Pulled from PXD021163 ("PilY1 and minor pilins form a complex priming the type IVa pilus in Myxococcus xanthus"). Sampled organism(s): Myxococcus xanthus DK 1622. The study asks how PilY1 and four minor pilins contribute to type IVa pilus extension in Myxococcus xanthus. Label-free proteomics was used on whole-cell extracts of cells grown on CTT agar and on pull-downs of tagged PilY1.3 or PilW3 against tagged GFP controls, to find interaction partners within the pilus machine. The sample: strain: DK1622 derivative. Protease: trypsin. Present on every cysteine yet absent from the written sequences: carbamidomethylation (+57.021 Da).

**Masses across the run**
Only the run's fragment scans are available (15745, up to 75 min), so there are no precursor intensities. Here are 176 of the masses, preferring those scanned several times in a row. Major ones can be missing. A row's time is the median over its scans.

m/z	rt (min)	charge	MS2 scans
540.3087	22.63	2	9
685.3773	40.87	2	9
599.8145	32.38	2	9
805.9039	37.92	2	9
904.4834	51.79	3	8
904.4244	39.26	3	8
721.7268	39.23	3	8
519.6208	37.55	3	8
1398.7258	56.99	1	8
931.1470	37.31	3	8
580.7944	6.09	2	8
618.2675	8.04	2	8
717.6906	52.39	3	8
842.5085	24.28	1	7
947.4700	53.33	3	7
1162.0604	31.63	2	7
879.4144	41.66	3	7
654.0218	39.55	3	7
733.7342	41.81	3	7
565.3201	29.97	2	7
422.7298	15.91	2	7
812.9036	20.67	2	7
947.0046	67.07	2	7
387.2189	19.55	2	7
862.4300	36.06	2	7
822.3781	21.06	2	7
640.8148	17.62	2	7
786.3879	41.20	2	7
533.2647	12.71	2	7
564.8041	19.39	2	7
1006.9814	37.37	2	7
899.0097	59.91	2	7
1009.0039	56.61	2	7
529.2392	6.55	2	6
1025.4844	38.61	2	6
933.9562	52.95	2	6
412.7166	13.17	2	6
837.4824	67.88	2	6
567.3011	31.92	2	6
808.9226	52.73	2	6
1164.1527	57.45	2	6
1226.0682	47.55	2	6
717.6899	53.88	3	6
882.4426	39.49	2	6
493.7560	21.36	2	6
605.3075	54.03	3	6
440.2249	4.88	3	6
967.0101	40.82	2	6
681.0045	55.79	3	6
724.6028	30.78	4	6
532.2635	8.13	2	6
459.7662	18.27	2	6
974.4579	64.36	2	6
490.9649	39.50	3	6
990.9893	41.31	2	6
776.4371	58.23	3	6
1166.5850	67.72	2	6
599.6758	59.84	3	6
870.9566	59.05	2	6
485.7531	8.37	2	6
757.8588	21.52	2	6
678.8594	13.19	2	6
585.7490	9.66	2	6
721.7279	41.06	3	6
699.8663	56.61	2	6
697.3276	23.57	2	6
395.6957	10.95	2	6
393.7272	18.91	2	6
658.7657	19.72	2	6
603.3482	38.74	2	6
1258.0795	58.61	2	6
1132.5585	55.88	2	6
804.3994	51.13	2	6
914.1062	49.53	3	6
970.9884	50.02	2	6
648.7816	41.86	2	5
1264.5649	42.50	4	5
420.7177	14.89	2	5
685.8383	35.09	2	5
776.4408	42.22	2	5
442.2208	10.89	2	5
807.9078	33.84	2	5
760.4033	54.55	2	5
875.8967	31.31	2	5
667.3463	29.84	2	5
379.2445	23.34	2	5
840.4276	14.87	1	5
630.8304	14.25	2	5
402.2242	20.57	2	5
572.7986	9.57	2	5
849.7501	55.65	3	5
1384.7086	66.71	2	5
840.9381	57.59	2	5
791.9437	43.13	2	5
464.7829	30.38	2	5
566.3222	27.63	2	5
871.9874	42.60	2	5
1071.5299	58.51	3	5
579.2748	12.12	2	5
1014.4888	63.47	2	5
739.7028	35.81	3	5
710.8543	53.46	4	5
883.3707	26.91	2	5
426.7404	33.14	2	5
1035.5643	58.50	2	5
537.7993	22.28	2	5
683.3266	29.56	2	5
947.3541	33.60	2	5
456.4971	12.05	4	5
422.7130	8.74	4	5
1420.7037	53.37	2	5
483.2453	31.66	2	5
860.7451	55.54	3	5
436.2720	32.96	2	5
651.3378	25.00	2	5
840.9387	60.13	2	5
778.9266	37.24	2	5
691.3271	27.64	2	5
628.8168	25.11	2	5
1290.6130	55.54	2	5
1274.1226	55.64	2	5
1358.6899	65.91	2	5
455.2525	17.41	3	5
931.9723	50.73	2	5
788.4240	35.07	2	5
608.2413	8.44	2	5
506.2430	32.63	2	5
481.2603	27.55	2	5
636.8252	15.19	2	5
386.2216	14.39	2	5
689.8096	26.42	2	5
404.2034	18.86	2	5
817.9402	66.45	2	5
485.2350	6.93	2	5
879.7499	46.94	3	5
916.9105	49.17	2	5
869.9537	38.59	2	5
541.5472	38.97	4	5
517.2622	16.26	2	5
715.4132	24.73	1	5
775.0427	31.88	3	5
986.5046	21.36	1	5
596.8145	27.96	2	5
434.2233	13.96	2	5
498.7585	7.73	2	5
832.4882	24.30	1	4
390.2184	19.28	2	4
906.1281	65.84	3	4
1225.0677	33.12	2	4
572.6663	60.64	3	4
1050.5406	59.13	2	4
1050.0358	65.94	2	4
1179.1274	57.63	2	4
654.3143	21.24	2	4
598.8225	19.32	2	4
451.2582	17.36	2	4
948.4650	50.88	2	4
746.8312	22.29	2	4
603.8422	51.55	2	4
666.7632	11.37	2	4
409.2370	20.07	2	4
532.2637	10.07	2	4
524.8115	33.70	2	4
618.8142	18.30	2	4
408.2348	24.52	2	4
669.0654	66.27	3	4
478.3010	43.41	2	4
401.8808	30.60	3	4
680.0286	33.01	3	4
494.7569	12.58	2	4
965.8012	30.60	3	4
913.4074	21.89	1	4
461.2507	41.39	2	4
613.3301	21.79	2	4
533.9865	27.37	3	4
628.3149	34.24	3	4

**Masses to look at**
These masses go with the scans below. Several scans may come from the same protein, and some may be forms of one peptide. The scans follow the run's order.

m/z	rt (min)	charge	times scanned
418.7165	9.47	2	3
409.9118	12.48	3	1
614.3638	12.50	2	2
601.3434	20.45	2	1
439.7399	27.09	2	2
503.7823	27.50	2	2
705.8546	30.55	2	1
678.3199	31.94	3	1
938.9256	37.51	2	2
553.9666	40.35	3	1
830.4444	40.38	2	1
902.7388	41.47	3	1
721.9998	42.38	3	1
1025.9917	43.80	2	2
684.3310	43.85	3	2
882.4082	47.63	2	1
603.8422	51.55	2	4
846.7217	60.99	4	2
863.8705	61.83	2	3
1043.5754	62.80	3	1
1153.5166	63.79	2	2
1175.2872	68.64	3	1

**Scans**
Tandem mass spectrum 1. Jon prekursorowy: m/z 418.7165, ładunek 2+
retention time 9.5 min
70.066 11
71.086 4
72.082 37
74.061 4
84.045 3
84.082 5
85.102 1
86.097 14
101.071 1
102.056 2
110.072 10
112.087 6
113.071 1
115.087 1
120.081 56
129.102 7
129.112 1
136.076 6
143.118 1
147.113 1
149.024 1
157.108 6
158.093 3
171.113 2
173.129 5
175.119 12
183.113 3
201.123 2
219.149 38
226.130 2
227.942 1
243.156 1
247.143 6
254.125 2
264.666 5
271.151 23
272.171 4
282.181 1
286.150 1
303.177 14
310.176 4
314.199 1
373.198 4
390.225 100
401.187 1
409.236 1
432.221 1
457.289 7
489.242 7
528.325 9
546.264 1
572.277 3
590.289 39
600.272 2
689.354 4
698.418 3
Top hit: FVTGEAGR
Match probability: 99%
Peaks accounted for: 72.082 is immonium V, 74.061 is immonium T, 84.045 is immonium E-H2O, 102.056 is immonium E, 112.087 is immonium R-NH3, 120.081 is immonium F, 129.112 is immonium R, 157.108 is y1-H2O, 158.093 is y1-NH3, 173.129 is VT-CO internal, 175.119 is y1, 183.113 is VT-H2O internal, 201.123 is VT internal, 219.149 is a2, 247.143 is b2, 286.150 is y3-NH3, 303.177 is y3, 432.221 is y4, 489.242 is y5, 572.277 is y6-H2O, 590.289 is y6, 689.354 is y7

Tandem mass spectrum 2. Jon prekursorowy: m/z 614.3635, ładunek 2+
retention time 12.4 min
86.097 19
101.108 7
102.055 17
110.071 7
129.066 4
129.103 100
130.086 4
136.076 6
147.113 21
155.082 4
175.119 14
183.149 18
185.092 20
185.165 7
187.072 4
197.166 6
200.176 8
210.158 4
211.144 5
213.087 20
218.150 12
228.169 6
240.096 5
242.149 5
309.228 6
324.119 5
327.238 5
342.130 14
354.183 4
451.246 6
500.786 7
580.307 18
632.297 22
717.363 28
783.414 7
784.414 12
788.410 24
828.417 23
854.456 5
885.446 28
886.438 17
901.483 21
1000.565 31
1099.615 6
Top hit: KVVLAHSGAFAK
Match probability: 99%
Peaks accounted for: 86.097 is immonium L/I, 101.108 is a1, 110.071 is immonium H, 129.066 is GA internal, 129.103 is y1-H2O, 130.086 is y1-NH3, 147.113 is y1, 200.176 is a2, 210.158 is b2-H2O, 211.144 is b2-NH3, 218.150 is y2, 228.169 is b2, 309.228 is b3-H2O, 327.238 is b3, 451.246 is y9++, 500.786 is y10++, 580.307 is y6, 717.363 is y7, 788.410 is y8, 901.483 is y9, 1000.565 is y10, 1099.615 is y11

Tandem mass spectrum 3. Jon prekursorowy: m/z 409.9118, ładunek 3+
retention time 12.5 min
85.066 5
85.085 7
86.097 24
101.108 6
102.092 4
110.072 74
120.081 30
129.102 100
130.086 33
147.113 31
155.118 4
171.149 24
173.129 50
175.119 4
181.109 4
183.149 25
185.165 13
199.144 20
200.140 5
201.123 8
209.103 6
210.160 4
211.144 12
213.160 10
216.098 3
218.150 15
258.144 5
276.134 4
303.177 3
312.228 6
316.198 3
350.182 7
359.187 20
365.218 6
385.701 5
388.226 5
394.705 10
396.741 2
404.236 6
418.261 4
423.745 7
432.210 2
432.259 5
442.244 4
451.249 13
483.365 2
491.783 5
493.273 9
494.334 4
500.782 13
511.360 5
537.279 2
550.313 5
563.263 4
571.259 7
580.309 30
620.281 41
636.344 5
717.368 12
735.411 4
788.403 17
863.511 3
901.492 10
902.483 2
Same neutral mass as scan 2, in a different charge state and at about the same time. Recurring here: scan 2's y1, y2, y6, y7, y8, y9, y9++ and y10++.
Top hit: KVVLAHSGAFAK
Match probability: 99%
Peaks accounted for: 86.097 is immonium L/I, 101.108 is a1, 110.072 is immonium H, 120.081 is immonium F, 129.102 is y1-H2O, 130.086 is y1-NH3, 147.113 is y1, 155.118 is b3-H2O++, 171.149 is VV-CO internal, 181.109 is AH-CO internal, 185.165 is VL-CO internal, 199.144 is VV internal, 200.140 is y2-H2O, 201.123 is y2-NH3, 209.103 is AH internal, 210.160 is b2-H2O, 211.144 is b2-NH3, 213.160 is VL internal, 216.098 is SGA internal, 218.150 is y2, 276.134 is GAF internal, 312.228 is VVL internal, 316.198 is b6-NH3++, 350.182 is y7-H2O++, 359.187 is y7++, 365.218 is y3, 385.701 is y8-H2O++, 388.226 is b8-NH3++, 394.705 is y8++, 396.741 is b8++, 404.236 is parent-NH3+++, 423.745 is b9-NH3++, 432.259 is b9++, 442.244 is y9-H2O++, 451.249 is y9++, 483.365 is a5, 493.273 is y5, 494.334 is b5-NH3, 500.782 is y10++, 511.360 is b5, 550.313 is y11++, 580.309 is y6, 717.368 is y7, 788.403 is y8, 863.511 is b9, 901.492 is y9
Probably mixed in: SLGMEAGR, 2+, precursor 410.70. Ions: 175.119 is y1, 258.144 is b3, 303.177 is y3, 563.263 is y5, 620.281 is y6

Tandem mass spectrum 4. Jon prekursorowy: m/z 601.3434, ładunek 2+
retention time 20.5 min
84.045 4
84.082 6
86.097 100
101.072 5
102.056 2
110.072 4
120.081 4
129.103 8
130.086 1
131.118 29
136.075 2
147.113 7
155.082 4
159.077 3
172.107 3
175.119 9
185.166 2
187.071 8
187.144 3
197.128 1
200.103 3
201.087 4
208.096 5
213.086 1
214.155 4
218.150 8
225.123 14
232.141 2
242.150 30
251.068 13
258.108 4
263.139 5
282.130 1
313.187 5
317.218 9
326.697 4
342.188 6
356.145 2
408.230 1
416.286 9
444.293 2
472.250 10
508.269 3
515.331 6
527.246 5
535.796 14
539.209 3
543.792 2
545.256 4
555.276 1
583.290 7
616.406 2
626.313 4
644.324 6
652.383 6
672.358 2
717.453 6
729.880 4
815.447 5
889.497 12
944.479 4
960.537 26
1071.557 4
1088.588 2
Top hit: IQAGDTTVVVAK
Match probability: 99%
Peaks accounted for: 84.045 is immonium Q-NH3, 84.082 is immonium K-NH3, 86.097 is immonium L/I, 101.072 is immonium Q, 129.103 is y1-H2O, 130.086 is y1-NH3, 147.113 is y1, 172.107 is QA-CO internal, 200.103 is QA internal, 214.155 is a2, 218.150 is y2, 225.123 is b2-NH3, 242.150 is b2, 313.187 is b3, 317.218 is y3, 408.230 is y8-NH3++, 416.286 is y4, 535.796 is y11-H2O++, 616.406 is y6, 717.453 is y7, 815.447 is y8-NH3, 889.497 is y9, 960.537 is y10, 1088.588 is y11

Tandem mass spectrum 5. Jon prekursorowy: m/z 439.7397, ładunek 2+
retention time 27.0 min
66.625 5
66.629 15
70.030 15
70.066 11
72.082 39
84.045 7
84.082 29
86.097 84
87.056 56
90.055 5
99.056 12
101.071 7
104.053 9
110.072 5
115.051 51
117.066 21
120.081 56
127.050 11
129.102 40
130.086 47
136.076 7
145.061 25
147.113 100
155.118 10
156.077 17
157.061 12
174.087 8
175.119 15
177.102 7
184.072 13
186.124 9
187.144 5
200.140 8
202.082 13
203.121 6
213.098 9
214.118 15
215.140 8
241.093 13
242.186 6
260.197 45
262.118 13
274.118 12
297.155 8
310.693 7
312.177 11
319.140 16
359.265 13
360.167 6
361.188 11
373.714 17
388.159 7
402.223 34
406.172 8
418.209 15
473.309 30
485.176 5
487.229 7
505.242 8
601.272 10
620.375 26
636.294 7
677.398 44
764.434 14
Top hit: GGSGFNVLK
Match probability: 99%
Peaks accounted for: 72.082 is immonium V, 84.082 is immonium K-NH3, 86.097 is immonium L/I, 87.056 is a2, 115.051 is b2, 117.066 is GS-CO internal, 120.081 is immonium F, 127.050 is GS-H2O internal, 129.102 is y1-H2O, 130.086 is y1-NH3, 145.061 is GS internal, 147.113 is y1, 174.087 is a3, 184.072 is b3-H2O, 186.124 is NV-CO internal, 202.082 is b3, 214.118 is NV internal, 241.093 is b4-H2O, 242.186 is y2-H2O, 260.197 is y2, 262.118 is FN internal, 310.693 is y5++, 319.140 is GFN internal, 359.265 is y3, 361.188 is FNV internal, 373.714 is y7-H2O++, 388.159 is b5-H2O, 402.223 is y8-H2O++, 406.172 is b5, 418.209 is GFNV internal, 473.309 is y4, 601.272 is b7-H2O, 620.375 is y5, 677.398 is y6, 764.434 is y7

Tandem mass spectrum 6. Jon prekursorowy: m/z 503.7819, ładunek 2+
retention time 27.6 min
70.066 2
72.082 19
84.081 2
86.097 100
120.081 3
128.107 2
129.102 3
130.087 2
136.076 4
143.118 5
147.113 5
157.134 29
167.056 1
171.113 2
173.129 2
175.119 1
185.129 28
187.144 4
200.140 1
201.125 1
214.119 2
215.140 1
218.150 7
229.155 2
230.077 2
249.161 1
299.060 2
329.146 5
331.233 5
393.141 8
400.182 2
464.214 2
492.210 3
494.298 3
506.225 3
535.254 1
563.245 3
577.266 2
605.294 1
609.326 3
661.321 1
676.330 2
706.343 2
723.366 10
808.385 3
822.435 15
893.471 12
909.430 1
Top hit: IAVNDYIAK
Match probability: 99%
Peaks accounted for: 72.082 is immonium V, 84.081 is immonium K-NH3, 86.097 is immonium L/I, 129.102 is y1-H2O, 130.087 is y1-NH3, 136.076 is immonium Y, 143.118 is AV-CO internal, 147.113 is y1, 157.134 is a2, 171.113 is AV internal, 185.129 is b2, 200.140 is y2-H2O, 201.125 is y2-NH3, 214.119 is VN internal, 218.150 is y2, 230.077 is ND internal, 329.146 is VND internal, 331.233 is y3, 393.141 is NDY internal, 400.182 is AVND internal, 492.210 is VNDY internal, 494.298 is y4, 506.225 is NDYI internal, 609.326 is y5, 676.330 is b6, 706.343 is y6-NH3, 723.366 is y6, 822.435 is y7, 893.471 is y8

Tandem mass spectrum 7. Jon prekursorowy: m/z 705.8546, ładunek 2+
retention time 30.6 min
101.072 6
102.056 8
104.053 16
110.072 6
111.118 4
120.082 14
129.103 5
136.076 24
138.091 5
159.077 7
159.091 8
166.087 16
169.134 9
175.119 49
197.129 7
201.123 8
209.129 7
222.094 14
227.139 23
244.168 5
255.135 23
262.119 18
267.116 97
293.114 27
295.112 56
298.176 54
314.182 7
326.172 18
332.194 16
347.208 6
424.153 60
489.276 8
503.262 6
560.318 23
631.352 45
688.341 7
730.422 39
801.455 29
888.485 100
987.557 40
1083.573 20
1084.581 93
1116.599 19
Top hit: MYEVSAVAASQVR
Match probability: 99%
Peaks accounted for: 101.072 is immonium Q, 102.056 is immonium E, 104.053 is immonium M, 136.076 is immonium Y, 159.077 is SA internal, 175.119 is y1, 267.116 is a2, 293.114 is YE internal, 295.112 is b2, 424.153 is b3, 489.276 is y4, 560.318 is y5, 631.352 is y6, 730.422 is y7, 801.455 is y8, 888.485 is y9, 987.557 is y10, 1116.599 is y11

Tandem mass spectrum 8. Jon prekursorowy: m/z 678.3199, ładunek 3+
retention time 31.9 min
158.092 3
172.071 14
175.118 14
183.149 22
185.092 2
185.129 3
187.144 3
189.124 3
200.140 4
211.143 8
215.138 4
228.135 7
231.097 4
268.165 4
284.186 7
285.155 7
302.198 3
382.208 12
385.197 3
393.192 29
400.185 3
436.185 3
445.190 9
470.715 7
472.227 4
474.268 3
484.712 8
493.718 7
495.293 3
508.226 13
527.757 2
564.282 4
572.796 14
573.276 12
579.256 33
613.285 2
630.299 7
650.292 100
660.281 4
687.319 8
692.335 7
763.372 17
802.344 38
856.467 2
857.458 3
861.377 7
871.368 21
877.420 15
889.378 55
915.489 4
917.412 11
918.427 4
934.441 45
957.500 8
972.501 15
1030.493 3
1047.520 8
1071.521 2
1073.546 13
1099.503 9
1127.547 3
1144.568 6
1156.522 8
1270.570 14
Top hit: RNNSTGGDSPLGNIAADSMR
Match probability: 99%
Peaks accounted for: 158.092 is y1-NH3, 172.071 is GN internal, 175.118 is y1, 183.149 is PL-CO internal, 185.092 is SP internal, 185.129 is IA internal, 200.140 is NI-CO internal, 211.143 is PL internal, 228.135 is NI internal, 268.165 is PLG internal, 285.155 is LGN internal, 382.208 is PLGN internal, 385.197 is b3, 393.192 is y3, 436.185 is b9-H2O++, 445.190 is b9++, 472.227 is b4, 484.712 is b10-H2O++, 493.718 is b10++, 495.293 is PLGNI internal, 508.226 is y4, 564.282 is y11-NH3++, 572.796 is y11++, 573.276 is b5, 579.256 is y5, 630.299 is b6, 650.292 is y6, 687.319 is b7, 692.335 is b14++, 763.372 is y7, 802.344 is b8, 861.377 is a9, 871.368 is b9-H2O, 877.420 is y8, 889.378 is b9, 917.412 is y9-NH3, 934.441 is y9, 1030.493 is y10-NH3, 1047.520 is y10, 1071.521 is a11, 1099.503 is b11, 1127.547 is y11-NH3, 1144.568 is y11, 1156.522 is b12, 1270.570 is b13

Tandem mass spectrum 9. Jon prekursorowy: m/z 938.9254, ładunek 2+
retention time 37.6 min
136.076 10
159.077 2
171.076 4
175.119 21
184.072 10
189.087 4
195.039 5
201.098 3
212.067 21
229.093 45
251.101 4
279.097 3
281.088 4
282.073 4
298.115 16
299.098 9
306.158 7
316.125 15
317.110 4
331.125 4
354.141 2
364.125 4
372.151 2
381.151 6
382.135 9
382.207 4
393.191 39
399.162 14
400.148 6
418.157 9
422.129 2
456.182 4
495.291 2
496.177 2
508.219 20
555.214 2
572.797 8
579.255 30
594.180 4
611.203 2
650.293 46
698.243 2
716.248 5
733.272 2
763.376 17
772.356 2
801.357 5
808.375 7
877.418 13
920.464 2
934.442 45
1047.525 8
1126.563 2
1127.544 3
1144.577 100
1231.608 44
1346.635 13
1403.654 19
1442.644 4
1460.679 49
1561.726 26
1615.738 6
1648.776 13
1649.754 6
Relative to scan 8, this peptide measures about 156.10 Da lighter. The peaks in common include that scan's y5, y6, y7, y8, y9, y10, y11 and y11++. Shifted by that mass: that scan's b3 to 229.093 (b2 here), b4 to 316.125 (b3 here), b9 to 733.272 (b8 here).
Top hit: NNSTGGDSPLGNIAADSMR
Match probability: 99%
Peaks accounted for: 159.077 is TG internal, 171.076 is ST-H2O internal, 175.119 is y1, 189.087 is ST internal, 201.098 is a2, 212.067 is b2-NH3, 229.093 is b2, 298.115 is b3-H2O, 299.098 is b3-NH3, 306.158 is y2, 316.125 is b3, 317.110 is GGDS internal, 331.125 is TGGD internal, 382.207 is PLGN internal, 393.191 is y3, 399.162 is b4-H2O, 400.148 is b4-NH3, 456.182 is b5-H2O, 495.291 is PLGNI internal, 508.219 is y4, 572.797 is y11++, 579.255 is y5, 650.293 is y6, 716.248 is b8-NH3, 733.272 is b8, 763.376 is y7, 772.356 is y16-H2O++, 877.418 is y8, 934.442 is y9, 1047.525 is y10, 1126.563 is y11-H2O, 1127.544 is y11-NH3, 1144.577 is y11, 1231.608 is y12, 1346.635 is y13, 1403.654 is y14, 1460.679 is y15, 1561.726 is y16

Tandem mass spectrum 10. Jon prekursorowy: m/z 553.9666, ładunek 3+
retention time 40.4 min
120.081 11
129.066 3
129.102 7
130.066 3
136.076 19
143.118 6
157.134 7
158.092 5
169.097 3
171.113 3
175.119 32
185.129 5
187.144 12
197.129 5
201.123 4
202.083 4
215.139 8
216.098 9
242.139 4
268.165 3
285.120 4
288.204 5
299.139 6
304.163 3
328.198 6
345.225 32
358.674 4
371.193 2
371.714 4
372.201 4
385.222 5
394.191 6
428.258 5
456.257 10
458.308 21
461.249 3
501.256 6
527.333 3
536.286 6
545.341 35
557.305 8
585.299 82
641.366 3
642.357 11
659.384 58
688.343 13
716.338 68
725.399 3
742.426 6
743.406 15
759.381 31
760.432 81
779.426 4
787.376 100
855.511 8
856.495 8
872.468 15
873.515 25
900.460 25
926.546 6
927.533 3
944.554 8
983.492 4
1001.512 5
Top hit: RVEAEMALTNSLGIR
Match probability: 99%
Peaks accounted for: 120.081 is b2-NH3++, 143.118 is LG-CO internal, 157.134 is AL-CO internal, 158.092 is y1-NH3, 171.113 is LG internal, 175.119 is y1, 185.129 is AL internal, 187.144 is LT-CO internal, 197.129 is LT-H2O internal, 201.123 is SL internal, 202.083 is NS internal, 215.139 is LT internal, 216.098 is TN internal, 288.204 is y2, 328.198 is y3-NH3, 345.225 is y3, 358.674 is b6++, 371.714 is y7-H2O++, 385.222 is b3, 394.191 is b7++, 428.258 is y8-H2O++, 456.257 is b4, 458.308 is y4, 501.256 is b9++, 527.333 is y5-H2O, 545.341 is y5, 557.305 is a5, 585.299 is b5, 642.357 is y6-NH3, 659.384 is y6, 688.343 is a6, 716.338 is b6, 742.426 is y7-H2O, 743.406 is y7-NH3, 759.381 is a7, 760.432 is y7, 787.376 is b7, 855.511 is y8-H2O, 856.495 is y8-NH3, 872.468 is a8, 873.515 is y8, 900.460 is b8, 926.546 is y9-H2O, 927.533 is y9-NH3, 944.554 is y9, 983.492 is b9-H2O, 1001.512 is b9

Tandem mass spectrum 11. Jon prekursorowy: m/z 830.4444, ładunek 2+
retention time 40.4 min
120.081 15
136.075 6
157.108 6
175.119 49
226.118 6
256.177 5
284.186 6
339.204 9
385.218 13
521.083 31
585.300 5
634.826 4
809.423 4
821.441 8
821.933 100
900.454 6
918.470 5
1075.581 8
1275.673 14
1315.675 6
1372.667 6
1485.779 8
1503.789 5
Same neutral mass as scan 10, in a different charge state and at about the same time. Recurring here: scan 10's b3, b5, b8 and y1.
Top hit: RVEAEMALTNSLGIR
Match probability: 99%
Peaks accounted for: 157.108 is y1-H2O, 175.119 is y1, 256.177 is b2, 385.218 is b3, 585.300 is b5, 821.441 is parent-H2O++, 821.933 is parent-NH3++, 900.454 is b8, 1075.581 is y10, 1275.673 is y12, 1315.675 is b12, 1372.667 is b13, 1485.779 is b14, 1503.789 is y14

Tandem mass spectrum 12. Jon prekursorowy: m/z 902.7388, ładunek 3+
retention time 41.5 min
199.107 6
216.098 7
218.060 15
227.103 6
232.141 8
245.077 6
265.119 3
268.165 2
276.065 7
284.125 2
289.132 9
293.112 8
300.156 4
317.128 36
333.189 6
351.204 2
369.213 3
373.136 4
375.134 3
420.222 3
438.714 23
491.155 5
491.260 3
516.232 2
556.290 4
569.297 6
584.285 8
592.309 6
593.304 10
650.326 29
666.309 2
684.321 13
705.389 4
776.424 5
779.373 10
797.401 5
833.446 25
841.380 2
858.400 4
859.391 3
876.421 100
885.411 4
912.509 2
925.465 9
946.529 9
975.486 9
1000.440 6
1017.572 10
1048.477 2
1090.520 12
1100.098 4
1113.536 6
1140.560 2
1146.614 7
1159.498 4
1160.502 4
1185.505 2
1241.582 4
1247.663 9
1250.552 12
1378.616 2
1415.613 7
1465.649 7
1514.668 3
Top hit: CGVPGLTAEDIQSQCDVPEGPYTGR
Match probability: 99%
Peaks accounted for: 199.107 is PE-CO internal, 216.098 is QS internal, 218.060 is b2, 227.103 is PE internal, 232.141 is y2, 245.077 is ED internal, 265.119 is YT internal, 268.165 is PGL internal, 276.065 is CD internal, 284.125 is PEG internal, 289.132 is a3, 317.128 is b3, 333.189 is y3, 369.213 is PGLT internal, 375.134 is CDV internal, 438.714 is y8++, 491.155 is SQCD internal, 556.290 is a6, 569.297 is PGLTAE internal, 584.285 is b6, 593.304 is y5, 650.326 is y6, 779.373 is y7, 859.391 is y8-NH3, 876.421 is y8, 885.411 is b9, 975.486 is y9, 1000.440 is b10, 1090.520 is y10, 1113.536 is b11, 1241.582 is b12, 1250.552 is y11, 1378.616 is y12, 1465.649 is y13

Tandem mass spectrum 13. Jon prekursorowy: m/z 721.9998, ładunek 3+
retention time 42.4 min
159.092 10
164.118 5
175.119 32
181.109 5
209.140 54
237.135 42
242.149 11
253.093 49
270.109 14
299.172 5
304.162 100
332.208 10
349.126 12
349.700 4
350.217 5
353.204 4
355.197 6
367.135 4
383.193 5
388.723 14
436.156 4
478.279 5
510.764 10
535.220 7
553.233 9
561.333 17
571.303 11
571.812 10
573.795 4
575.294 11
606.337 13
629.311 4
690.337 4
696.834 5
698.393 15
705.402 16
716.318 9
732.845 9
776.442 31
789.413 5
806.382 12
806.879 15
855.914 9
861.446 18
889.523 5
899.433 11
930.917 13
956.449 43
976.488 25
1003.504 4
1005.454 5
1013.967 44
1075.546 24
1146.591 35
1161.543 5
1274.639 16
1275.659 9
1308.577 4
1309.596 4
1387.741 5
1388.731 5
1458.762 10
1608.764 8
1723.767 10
Top hit: HDNSVFWEEGQFLRDER
Match probability: 99%
Peaks accounted for: 159.092 is immonium W, 175.119 is y1, 253.093 is b2, 304.162 is y2, 349.126 is b3-H2O, 367.135 is b3, 436.156 is b4-H2O, 510.764 is y8++, 535.220 is b5-H2O, 553.233 is b5, 575.294 is y4, 716.318 is parent-NH3+++, 732.845 is y11++, 806.382 is y12++, 806.879 is y12++ M+1, 855.914 is y13++, 899.433 is y14++, 930.917 is b15++, 956.449 is y15++, 1005.454 is y16-NH3++, 1013.967 is y16++
Probably mixed in: HVLQGAVALQAVDYHSSLVR, 3+, precursor 721.73. Ions: 237.135 is b2, 350.217 is b3, 478.279 is b4, 561.333 is y5, 606.337 is b6, 698.393 is y6, 705.402 is b7, 776.442 is b8, 889.523 is b9, 976.488 is y8, 1075.546 is y9, 1146.591 is y10, 1274.639 is y11, 1458.762 is y13

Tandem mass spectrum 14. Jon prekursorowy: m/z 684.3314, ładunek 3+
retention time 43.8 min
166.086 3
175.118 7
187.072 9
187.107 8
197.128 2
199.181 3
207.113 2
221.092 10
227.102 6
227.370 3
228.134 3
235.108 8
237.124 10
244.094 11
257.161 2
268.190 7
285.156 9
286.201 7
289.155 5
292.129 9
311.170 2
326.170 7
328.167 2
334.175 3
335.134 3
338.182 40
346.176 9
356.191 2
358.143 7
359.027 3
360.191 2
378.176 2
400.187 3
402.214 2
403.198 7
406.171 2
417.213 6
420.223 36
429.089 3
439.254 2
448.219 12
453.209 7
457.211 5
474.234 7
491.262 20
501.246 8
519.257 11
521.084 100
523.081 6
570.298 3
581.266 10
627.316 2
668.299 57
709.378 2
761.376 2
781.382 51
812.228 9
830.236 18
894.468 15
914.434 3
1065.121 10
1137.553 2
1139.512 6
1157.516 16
Top hit: MPEVLGTGEGGEIISQDYR
Match probability: 99%
Peaks accounted for: 175.118 is y1, 244.094 is GEG internal, 326.170 is PEV internal, 338.182 is y2, 358.143 is b3, 439.254 is PEVL internal, 453.209 is y3, 457.211 is b4, 570.298 is b5, 581.266 is y4, 627.316 is b6, 668.299 is y5, 781.382 is y6, 894.468 is y7, 914.434 is b9, 1137.553 is y10, 1139.512 is b12-H2O, 1157.516 is b12

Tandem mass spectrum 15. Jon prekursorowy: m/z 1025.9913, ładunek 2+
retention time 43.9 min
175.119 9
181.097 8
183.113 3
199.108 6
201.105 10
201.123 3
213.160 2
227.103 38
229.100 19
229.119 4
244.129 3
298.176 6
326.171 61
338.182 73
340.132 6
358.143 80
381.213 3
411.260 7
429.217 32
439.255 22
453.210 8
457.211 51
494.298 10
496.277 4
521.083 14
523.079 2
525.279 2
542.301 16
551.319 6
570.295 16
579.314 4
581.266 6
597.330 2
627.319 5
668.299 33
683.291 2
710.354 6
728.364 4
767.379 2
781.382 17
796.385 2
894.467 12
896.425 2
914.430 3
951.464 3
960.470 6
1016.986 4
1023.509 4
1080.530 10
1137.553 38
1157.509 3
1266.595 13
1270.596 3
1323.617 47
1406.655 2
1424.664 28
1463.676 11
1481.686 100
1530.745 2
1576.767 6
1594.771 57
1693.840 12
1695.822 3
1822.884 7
The same neutral mass as scan 14, at another charge and at about the same time. The peaks in common include that scan's y1, y2, y3, y4, y5, y6, y7 and y10.
Top hit: MPEVLGTGEGGEIISQDYR
Match probability: 99%
Peaks accounted for: 175.119 is y1, 183.113 is IS-H2O internal, 199.108 is PE-CO internal, 201.105 is a2, 201.123 is IS internal, 213.160 is VL internal, 227.103 is PE internal, 229.100 is b2, 229.119 is EV internal, 326.171 is PEV internal, 338.182 is y2, 340.132 is b3-H2O, 358.143 is b3, 429.217 is a4, 439.255 is PEVL internal, 453.210 is y3, 457.211 is b4, 496.277 is PEVLG internal, 542.301 is a5, 570.295 is b5, 581.266 is y4, 627.319 is b6, 668.299 is y5, 710.354 is b7-H2O, 728.364 is b7, 767.379 is b8-H2O, 781.382 is y6, 894.467 is y7, 896.425 is b9-H2O, 914.430 is b9, 951.464 is y18-H2O++, 960.470 is y18++, 1016.986 is parent-H2O++, 1023.509 is y8, 1080.530 is y9, 1137.553 is y10, 1157.509 is b12, 1266.595 is y11, 1270.596 is b13, 1323.617 is y12, 1406.655 is y13-H2O, 1424.664 is y13, 1463.676 is y14-H2O, 1481.686 is y14, 1576.767 is y15-H2O, 1594.771 is y15, 1693.840 is y16, 1822.884 is y17

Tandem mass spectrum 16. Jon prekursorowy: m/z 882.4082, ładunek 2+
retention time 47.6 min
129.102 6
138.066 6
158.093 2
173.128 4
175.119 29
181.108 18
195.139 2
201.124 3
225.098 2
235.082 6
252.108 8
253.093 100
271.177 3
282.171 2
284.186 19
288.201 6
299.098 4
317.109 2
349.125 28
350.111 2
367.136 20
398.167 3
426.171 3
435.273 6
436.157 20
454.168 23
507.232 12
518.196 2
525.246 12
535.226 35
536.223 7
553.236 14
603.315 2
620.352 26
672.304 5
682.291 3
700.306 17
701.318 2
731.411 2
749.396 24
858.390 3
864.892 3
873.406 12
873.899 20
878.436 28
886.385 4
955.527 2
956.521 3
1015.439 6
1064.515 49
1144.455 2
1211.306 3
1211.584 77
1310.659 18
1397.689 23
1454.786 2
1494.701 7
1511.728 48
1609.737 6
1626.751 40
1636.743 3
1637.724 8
Against scan 13, this peptide measures about 400.18 Da lighter. Shared peaks include that scan's b2, b3, b5 and y1.
Top hit: HDNSVFWEEGQFLR
Match probability: 99%
Peaks accounted for: 158.093 is y1-NH3, 175.119 is y1, 225.098 is a2, 235.082 is b2-H2O, 253.093 is b2, 271.177 is y2-NH3, 288.201 is y2, 299.098 is DNS-H2O internal, 317.109 is DNS internal, 349.125 is b3-H2O, 350.111 is b3-NH3, 367.136 is b3, 426.171 is a4, 435.273 is y3, 436.157 is b4-H2O, 454.168 is b4, 525.246 is a5, 535.226 is b5-H2O, 553.236 is b5, 620.352 is y5, 682.291 is b6-H2O, 700.306 is b6, 749.396 is y6, 858.390 is a7, 873.406 is parent-H2O++, 873.899 is parent-NH3++, 878.436 is y7, 886.385 is b7, 1064.515 is y8, 1211.584 is y9, 1310.659 is y10, 1397.689 is y11, 1494.701 is y12-NH3, 1511.728 is y12, 1609.737 is y13-NH3, 1626.751 is y13

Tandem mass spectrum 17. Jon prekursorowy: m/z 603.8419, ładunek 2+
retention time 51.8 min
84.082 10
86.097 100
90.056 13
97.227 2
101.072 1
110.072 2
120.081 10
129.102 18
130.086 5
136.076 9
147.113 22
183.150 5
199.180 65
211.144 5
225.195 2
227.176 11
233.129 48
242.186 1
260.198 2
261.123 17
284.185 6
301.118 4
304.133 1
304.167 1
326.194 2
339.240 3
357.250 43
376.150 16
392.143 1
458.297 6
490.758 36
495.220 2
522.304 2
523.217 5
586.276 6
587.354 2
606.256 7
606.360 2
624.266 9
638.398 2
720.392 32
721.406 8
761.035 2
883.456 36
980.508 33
Top hit: LIPYDFTPLK
Match probability: 99%
Peaks accounted for: 84.082 is immonium K-NH3, 86.097 is immonium L/I, 120.081 is immonium F, 129.102 is y1-H2O, 130.086 is y1-NH3, 136.076 is immonium Y, 147.113 is y1, 183.150 is IP-CO internal, 199.180 is a2, 211.144 is IP internal, 227.176 is b2, 233.129 is PY-CO internal, 242.186 is y2-H2O, 260.198 is y2, 261.123 is PY internal, 339.240 is y3-H2O, 357.250 is y3, 376.150 is PYD internal, 458.297 is y4, 490.758 is y8++, 523.217 is PYDF internal, 587.354 is y5-H2O, 624.266 is PYDFT internal, 720.392 is y6, 883.456 is y7, 980.508 is y8

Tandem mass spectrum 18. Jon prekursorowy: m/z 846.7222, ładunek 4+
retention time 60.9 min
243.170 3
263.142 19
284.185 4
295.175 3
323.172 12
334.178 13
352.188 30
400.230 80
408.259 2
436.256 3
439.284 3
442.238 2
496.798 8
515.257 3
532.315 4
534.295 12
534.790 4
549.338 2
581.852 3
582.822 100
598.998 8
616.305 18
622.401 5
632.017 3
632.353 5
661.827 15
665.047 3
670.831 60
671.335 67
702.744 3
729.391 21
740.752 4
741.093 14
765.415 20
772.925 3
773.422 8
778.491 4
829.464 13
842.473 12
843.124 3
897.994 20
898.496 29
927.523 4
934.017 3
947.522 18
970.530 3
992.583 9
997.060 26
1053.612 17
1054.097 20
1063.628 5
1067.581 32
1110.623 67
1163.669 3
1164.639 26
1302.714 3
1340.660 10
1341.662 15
Top hit: VRIPGVVGVDAVMGGHLHVVLNPPQLLTDPAGR
Match probability: 99%
Peaks accounted for: 323.172 is PPQ internal, 400.230 is y4, 436.256 is PPQL internal, 439.284 is b9++, 496.798 is b10++, 515.257 is y5, 532.315 is b11++, 534.295 is y10++, 549.338 is PPQLL internal, 581.852 is b12++, 582.822 is y11++, 598.998 is b18+++, 616.305 is y6, 622.401 is b6, 632.017 is b19+++, 632.353 is b19+++ M+1, 665.047 is b20+++, 702.744 is b21+++, 729.391 is y7, 740.752 is b22+++, 772.925 is b16++, 778.491 is b8, 829.464 is b17++, 842.473 is y8, 897.994 is b18++, 898.496 is b18++ M+1, 947.522 is b19++, 970.530 is y9, 992.583 is b10, 997.060 is b20++, 1053.612 is b21++, 1063.628 is b11, 1067.581 is y10, 1110.623 is b22++, 1164.639 is y11

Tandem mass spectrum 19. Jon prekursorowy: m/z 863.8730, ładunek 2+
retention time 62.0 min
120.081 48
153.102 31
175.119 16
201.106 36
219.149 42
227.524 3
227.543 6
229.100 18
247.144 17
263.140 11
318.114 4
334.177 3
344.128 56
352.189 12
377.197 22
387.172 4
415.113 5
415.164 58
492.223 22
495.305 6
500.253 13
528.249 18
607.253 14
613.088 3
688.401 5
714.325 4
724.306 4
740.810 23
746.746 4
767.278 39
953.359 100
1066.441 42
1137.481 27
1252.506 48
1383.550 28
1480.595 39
Top hit: VFPMDALWCDDAMR
Match probability: 99%
Peaks accounted for: 120.081 is immonium F, 175.119 is y1, 201.106 is PM-CO internal, 219.149 is a2, 229.100 is PM internal, 247.144 is b2, 318.114 is MDA internal, 344.128 is PMD internal, 377.197 is y3, 415.164 is PMDA internal, 492.223 is y4, 528.249 is PMDAL internal, 607.253 is y5, 714.325 is PMDALW internal, 740.810 is y12++, 767.278 is y6, 953.359 is y7, 1066.441 is y8, 1137.481 is y9, 1252.506 is y10, 1383.550 is y11, 1480.595 is y12

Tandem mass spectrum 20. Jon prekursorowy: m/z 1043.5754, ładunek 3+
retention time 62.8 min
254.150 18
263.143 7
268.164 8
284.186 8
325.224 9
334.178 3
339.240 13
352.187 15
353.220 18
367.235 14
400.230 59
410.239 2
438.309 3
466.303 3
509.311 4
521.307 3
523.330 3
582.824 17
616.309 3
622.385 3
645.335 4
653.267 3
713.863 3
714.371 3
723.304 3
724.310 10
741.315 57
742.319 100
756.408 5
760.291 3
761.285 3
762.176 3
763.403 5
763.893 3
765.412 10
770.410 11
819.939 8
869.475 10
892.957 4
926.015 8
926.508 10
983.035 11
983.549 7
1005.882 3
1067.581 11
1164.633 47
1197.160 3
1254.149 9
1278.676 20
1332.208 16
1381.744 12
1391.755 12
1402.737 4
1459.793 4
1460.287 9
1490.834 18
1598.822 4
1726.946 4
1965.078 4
Relative to scan 18, the neutral mass is about 255.16 Da lighter. Recurring here: scan 18's y4, y6, y10, y11 and y11++. Moved by the same mass, divided by the ion's charge: scan 18's b8 to 523.330 (b6 here), b16++ to 645.335 (b14++ here), b18++ to 770.410 (b16++ here), b19++ to 819.939 (b17++ here), b20++ to 869.475 (b18++ here).
Top hit: IPGVVGVDAVMGGHLHVVLNPPQLLTDPAGR
Match probability: 99%
Peaks accounted for: 254.150 is PGV internal, 268.164 is b3, 339.240 is a4, 353.220 is PGVV internal, 367.235 is b4, 400.230 is y4, 410.239 is PGVVG internal, 438.309 is a5, 466.303 is b5, 523.330 is b6, 582.824 is y11++, 616.309 is y6, 622.385 is b7, 645.335 is b14++, 770.410 is b16++, 819.939 is b17++, 869.475 is b18++, 926.015 is b19++, 926.508 is b19++ M+1, 983.035 is b20++, 1005.882 is y30+++, 1067.581 is y10, 1164.633 is y11, 1254.149 is y24++, 1278.676 is y12, 1332.208 is y26++, 1381.744 is y27++, 1391.755 is y13, 1402.737 is b15, 1459.793 is y29++, 1460.287 is y29++ M+1, 1490.834 is y14, 1726.946 is y16, 1965.078 is b20

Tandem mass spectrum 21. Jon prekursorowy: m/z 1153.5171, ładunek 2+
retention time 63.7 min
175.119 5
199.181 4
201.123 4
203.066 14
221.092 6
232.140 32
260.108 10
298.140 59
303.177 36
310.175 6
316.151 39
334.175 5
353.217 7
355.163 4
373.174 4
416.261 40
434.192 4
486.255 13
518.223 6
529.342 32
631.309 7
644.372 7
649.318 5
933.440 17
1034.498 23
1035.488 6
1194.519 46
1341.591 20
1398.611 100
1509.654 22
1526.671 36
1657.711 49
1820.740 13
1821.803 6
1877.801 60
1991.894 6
Top hit: DSLIGYMQGFCTCEDILAGR
Match probability: 99%
Peaks accounted for: 175.119 is y1, 201.123 is SL internal, 203.066 is b2, 221.092 is GY internal, 232.140 is y2, 260.108 is MQ internal, 298.140 is b3-H2O, 303.177 is y3, 316.151 is b3, 334.175 is IGY internal, 416.261 is y4, 486.255 is b5, 529.342 is y5, 631.309 is b6-H2O, 644.372 is y6, 649.318 is b6, 933.440 is y8, 1034.498 is y9, 1194.519 is y10, 1341.591 is y11, 1398.611 is y12, 1509.654 is y13-NH3, 1526.671 is y13, 1657.711 is y14, 1877.801 is y16

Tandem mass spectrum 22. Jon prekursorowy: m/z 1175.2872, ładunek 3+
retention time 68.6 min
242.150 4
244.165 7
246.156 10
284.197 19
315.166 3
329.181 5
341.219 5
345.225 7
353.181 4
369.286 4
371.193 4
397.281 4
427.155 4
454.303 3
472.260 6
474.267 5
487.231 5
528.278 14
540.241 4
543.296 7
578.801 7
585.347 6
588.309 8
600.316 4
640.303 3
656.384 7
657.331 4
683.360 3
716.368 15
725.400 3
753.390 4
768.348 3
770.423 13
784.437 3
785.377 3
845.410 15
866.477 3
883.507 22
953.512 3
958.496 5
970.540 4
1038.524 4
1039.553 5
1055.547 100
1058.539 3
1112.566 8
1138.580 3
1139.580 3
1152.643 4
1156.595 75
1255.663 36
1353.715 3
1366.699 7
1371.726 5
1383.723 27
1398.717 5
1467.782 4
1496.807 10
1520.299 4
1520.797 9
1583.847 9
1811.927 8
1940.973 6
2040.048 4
Top hit: VAIIGMANISSLNSIVEGGNSLQVTPLEQNEVAR
Match probability: 99%
Peaks accounted for: 242.150 is LQ internal, 246.156 is y2, 284.197 is b3, 315.166 is NIS internal, 329.181 is SLQ internal, 341.219 is LQV internal, 345.225 is y3, 353.181 is LEQ-H2O internal, 369.286 is a4, 371.193 is LEQ internal, 397.281 is b4, 454.303 is b5, 474.267 is y4, 528.278 is y9++, 578.801 is y10++, 585.347 is b6, 588.309 is y5, 656.384 is b7, 683.360 is y12-H2O++, 716.368 is y6, 753.390 is b8-NH3, 770.423 is b8, 845.410 is y7, 866.477 is b9-NH3, 883.507 is b9, 953.512 is b10-NH3, 958.496 is y8, 970.540 is b10, 1038.524 is y9-NH3, 1039.553 is b11-H2O, 1055.547 is y9, 1138.580 is y10-H2O, 1139.580 is y10-H2O M+1, 1152.643 is b12-H2O, 1156.595 is y10, 1255.663 is y11, 1353.715 is b14-H2O, 1366.699 is y12-NH3, 1371.726 is b14, 1383.723 is y12, 1467.782 is b15-NH3, 1496.807 is y13, 1583.847 is y14, 1811.927 is y17, 2040.048 is y19

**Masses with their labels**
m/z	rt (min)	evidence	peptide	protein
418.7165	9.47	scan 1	FVTGEAGR	DUF4340 domain-containing protein (Q1DF57)
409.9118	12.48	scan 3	KVVLAHSGAFAK	5'-nucleotidase family protein (Q1D8Z3)
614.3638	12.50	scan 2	KVVLAHSGAFAK	5'-nucleotidase family protein (Q1D8Z3)
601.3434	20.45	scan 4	IQAGDTTVVVAK	DUF4340 domain-containing protein (Q1DF57)
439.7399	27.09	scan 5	GGSGFNVLK	5'-nucleotidase family protein (Q1D8Z3)
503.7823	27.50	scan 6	IAVNDYIAK	5'-nucleotidase family protein (Q1D8Z3)
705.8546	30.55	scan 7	MYEVSAVAASQVR	DUF4340 domain-containing protein (Q1DF57)
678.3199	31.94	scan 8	RNNSTGGDSPLGNIAADSMR	5'-nucleotidase family protein (Q1D8Z3)
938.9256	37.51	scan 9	NNSTGGDSPLGNIAADSMR	5'-nucleotidase family protein (Q1D8Z3)
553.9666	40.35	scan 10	RVEAEMALTNSLGIR	5'-nucleotidase family protein (Q1D8Z3)
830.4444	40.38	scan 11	RVEAEMALTNSLGIR	5'-nucleotidase family protein (Q1D8Z3)
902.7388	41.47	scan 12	CGVPGLTAEDIQSQCDVPEGPYTGR	5'-nucleotidase family protein (Q1D8Z3)
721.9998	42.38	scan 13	HDNSVFWEEGQFLRDER	5'-nucleotidase family protein (Q1D8Z3)
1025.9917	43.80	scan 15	MPEVLGTGEGGEIISQDYR	5'-nucleotidase family protein (Q1D8Z3)
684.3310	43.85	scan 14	MPEVLGTGEGGEIISQDYR	5'-nucleotidase family protein (Q1D8Z3)
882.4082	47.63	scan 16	HDNSVFWEEGQFLR	5'-nucleotidase family protein (Q1D8Z3)
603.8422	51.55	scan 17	LIPYDFTPLK	5'-nucleotidase family protein (Q1D8Z3)
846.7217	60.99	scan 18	VRIPGVVGVDAVMGGHLHVVLNPPQLLTDPAGR	5'-nucleotidase family protein (Q1D8Z3)
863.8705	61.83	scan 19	VFPMDALWCDDAMR	5'-nucleotidase family protein (Q1D8Z3)
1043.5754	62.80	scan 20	IPGVVGVDAVMGGHLHVVLNPPQLLTDPAGR	5'-nucleotidase family protein (Q1D8Z3)
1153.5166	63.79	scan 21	DSLIGYMQGFCTCEDILAGR	5'-nucleotidase family protein (Q1D8Z3)
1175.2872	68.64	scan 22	VAIIGMANISSLNSIVEGGNSLQVTPLEQNEVAR	5'-nucleotidase family protein (Q1D8Z3)

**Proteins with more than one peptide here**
- Scans 1, 4 and 7: 3 peptides of DUF4340 domain-containing protein (MXAN_0446, Q1DF57). These scans cover residues 103-110, 301-313 and 337-348 of its 465 residues.
- Scans 2, 3, 5, 6, 8, 9, 10, 11, 12, 13, 14, 15, 16, 17, 18, 19, 20, 21 and 22: 16 peptides of 5'-nucleotidase family protein (MXAN_2661, Q1D8Z3). These scans cover residues 47-56, 186-219, 288-332, 343-375, 379-395, 442-461, 465-479, 613-630, 644-663 and 723-747 of its 794 residues.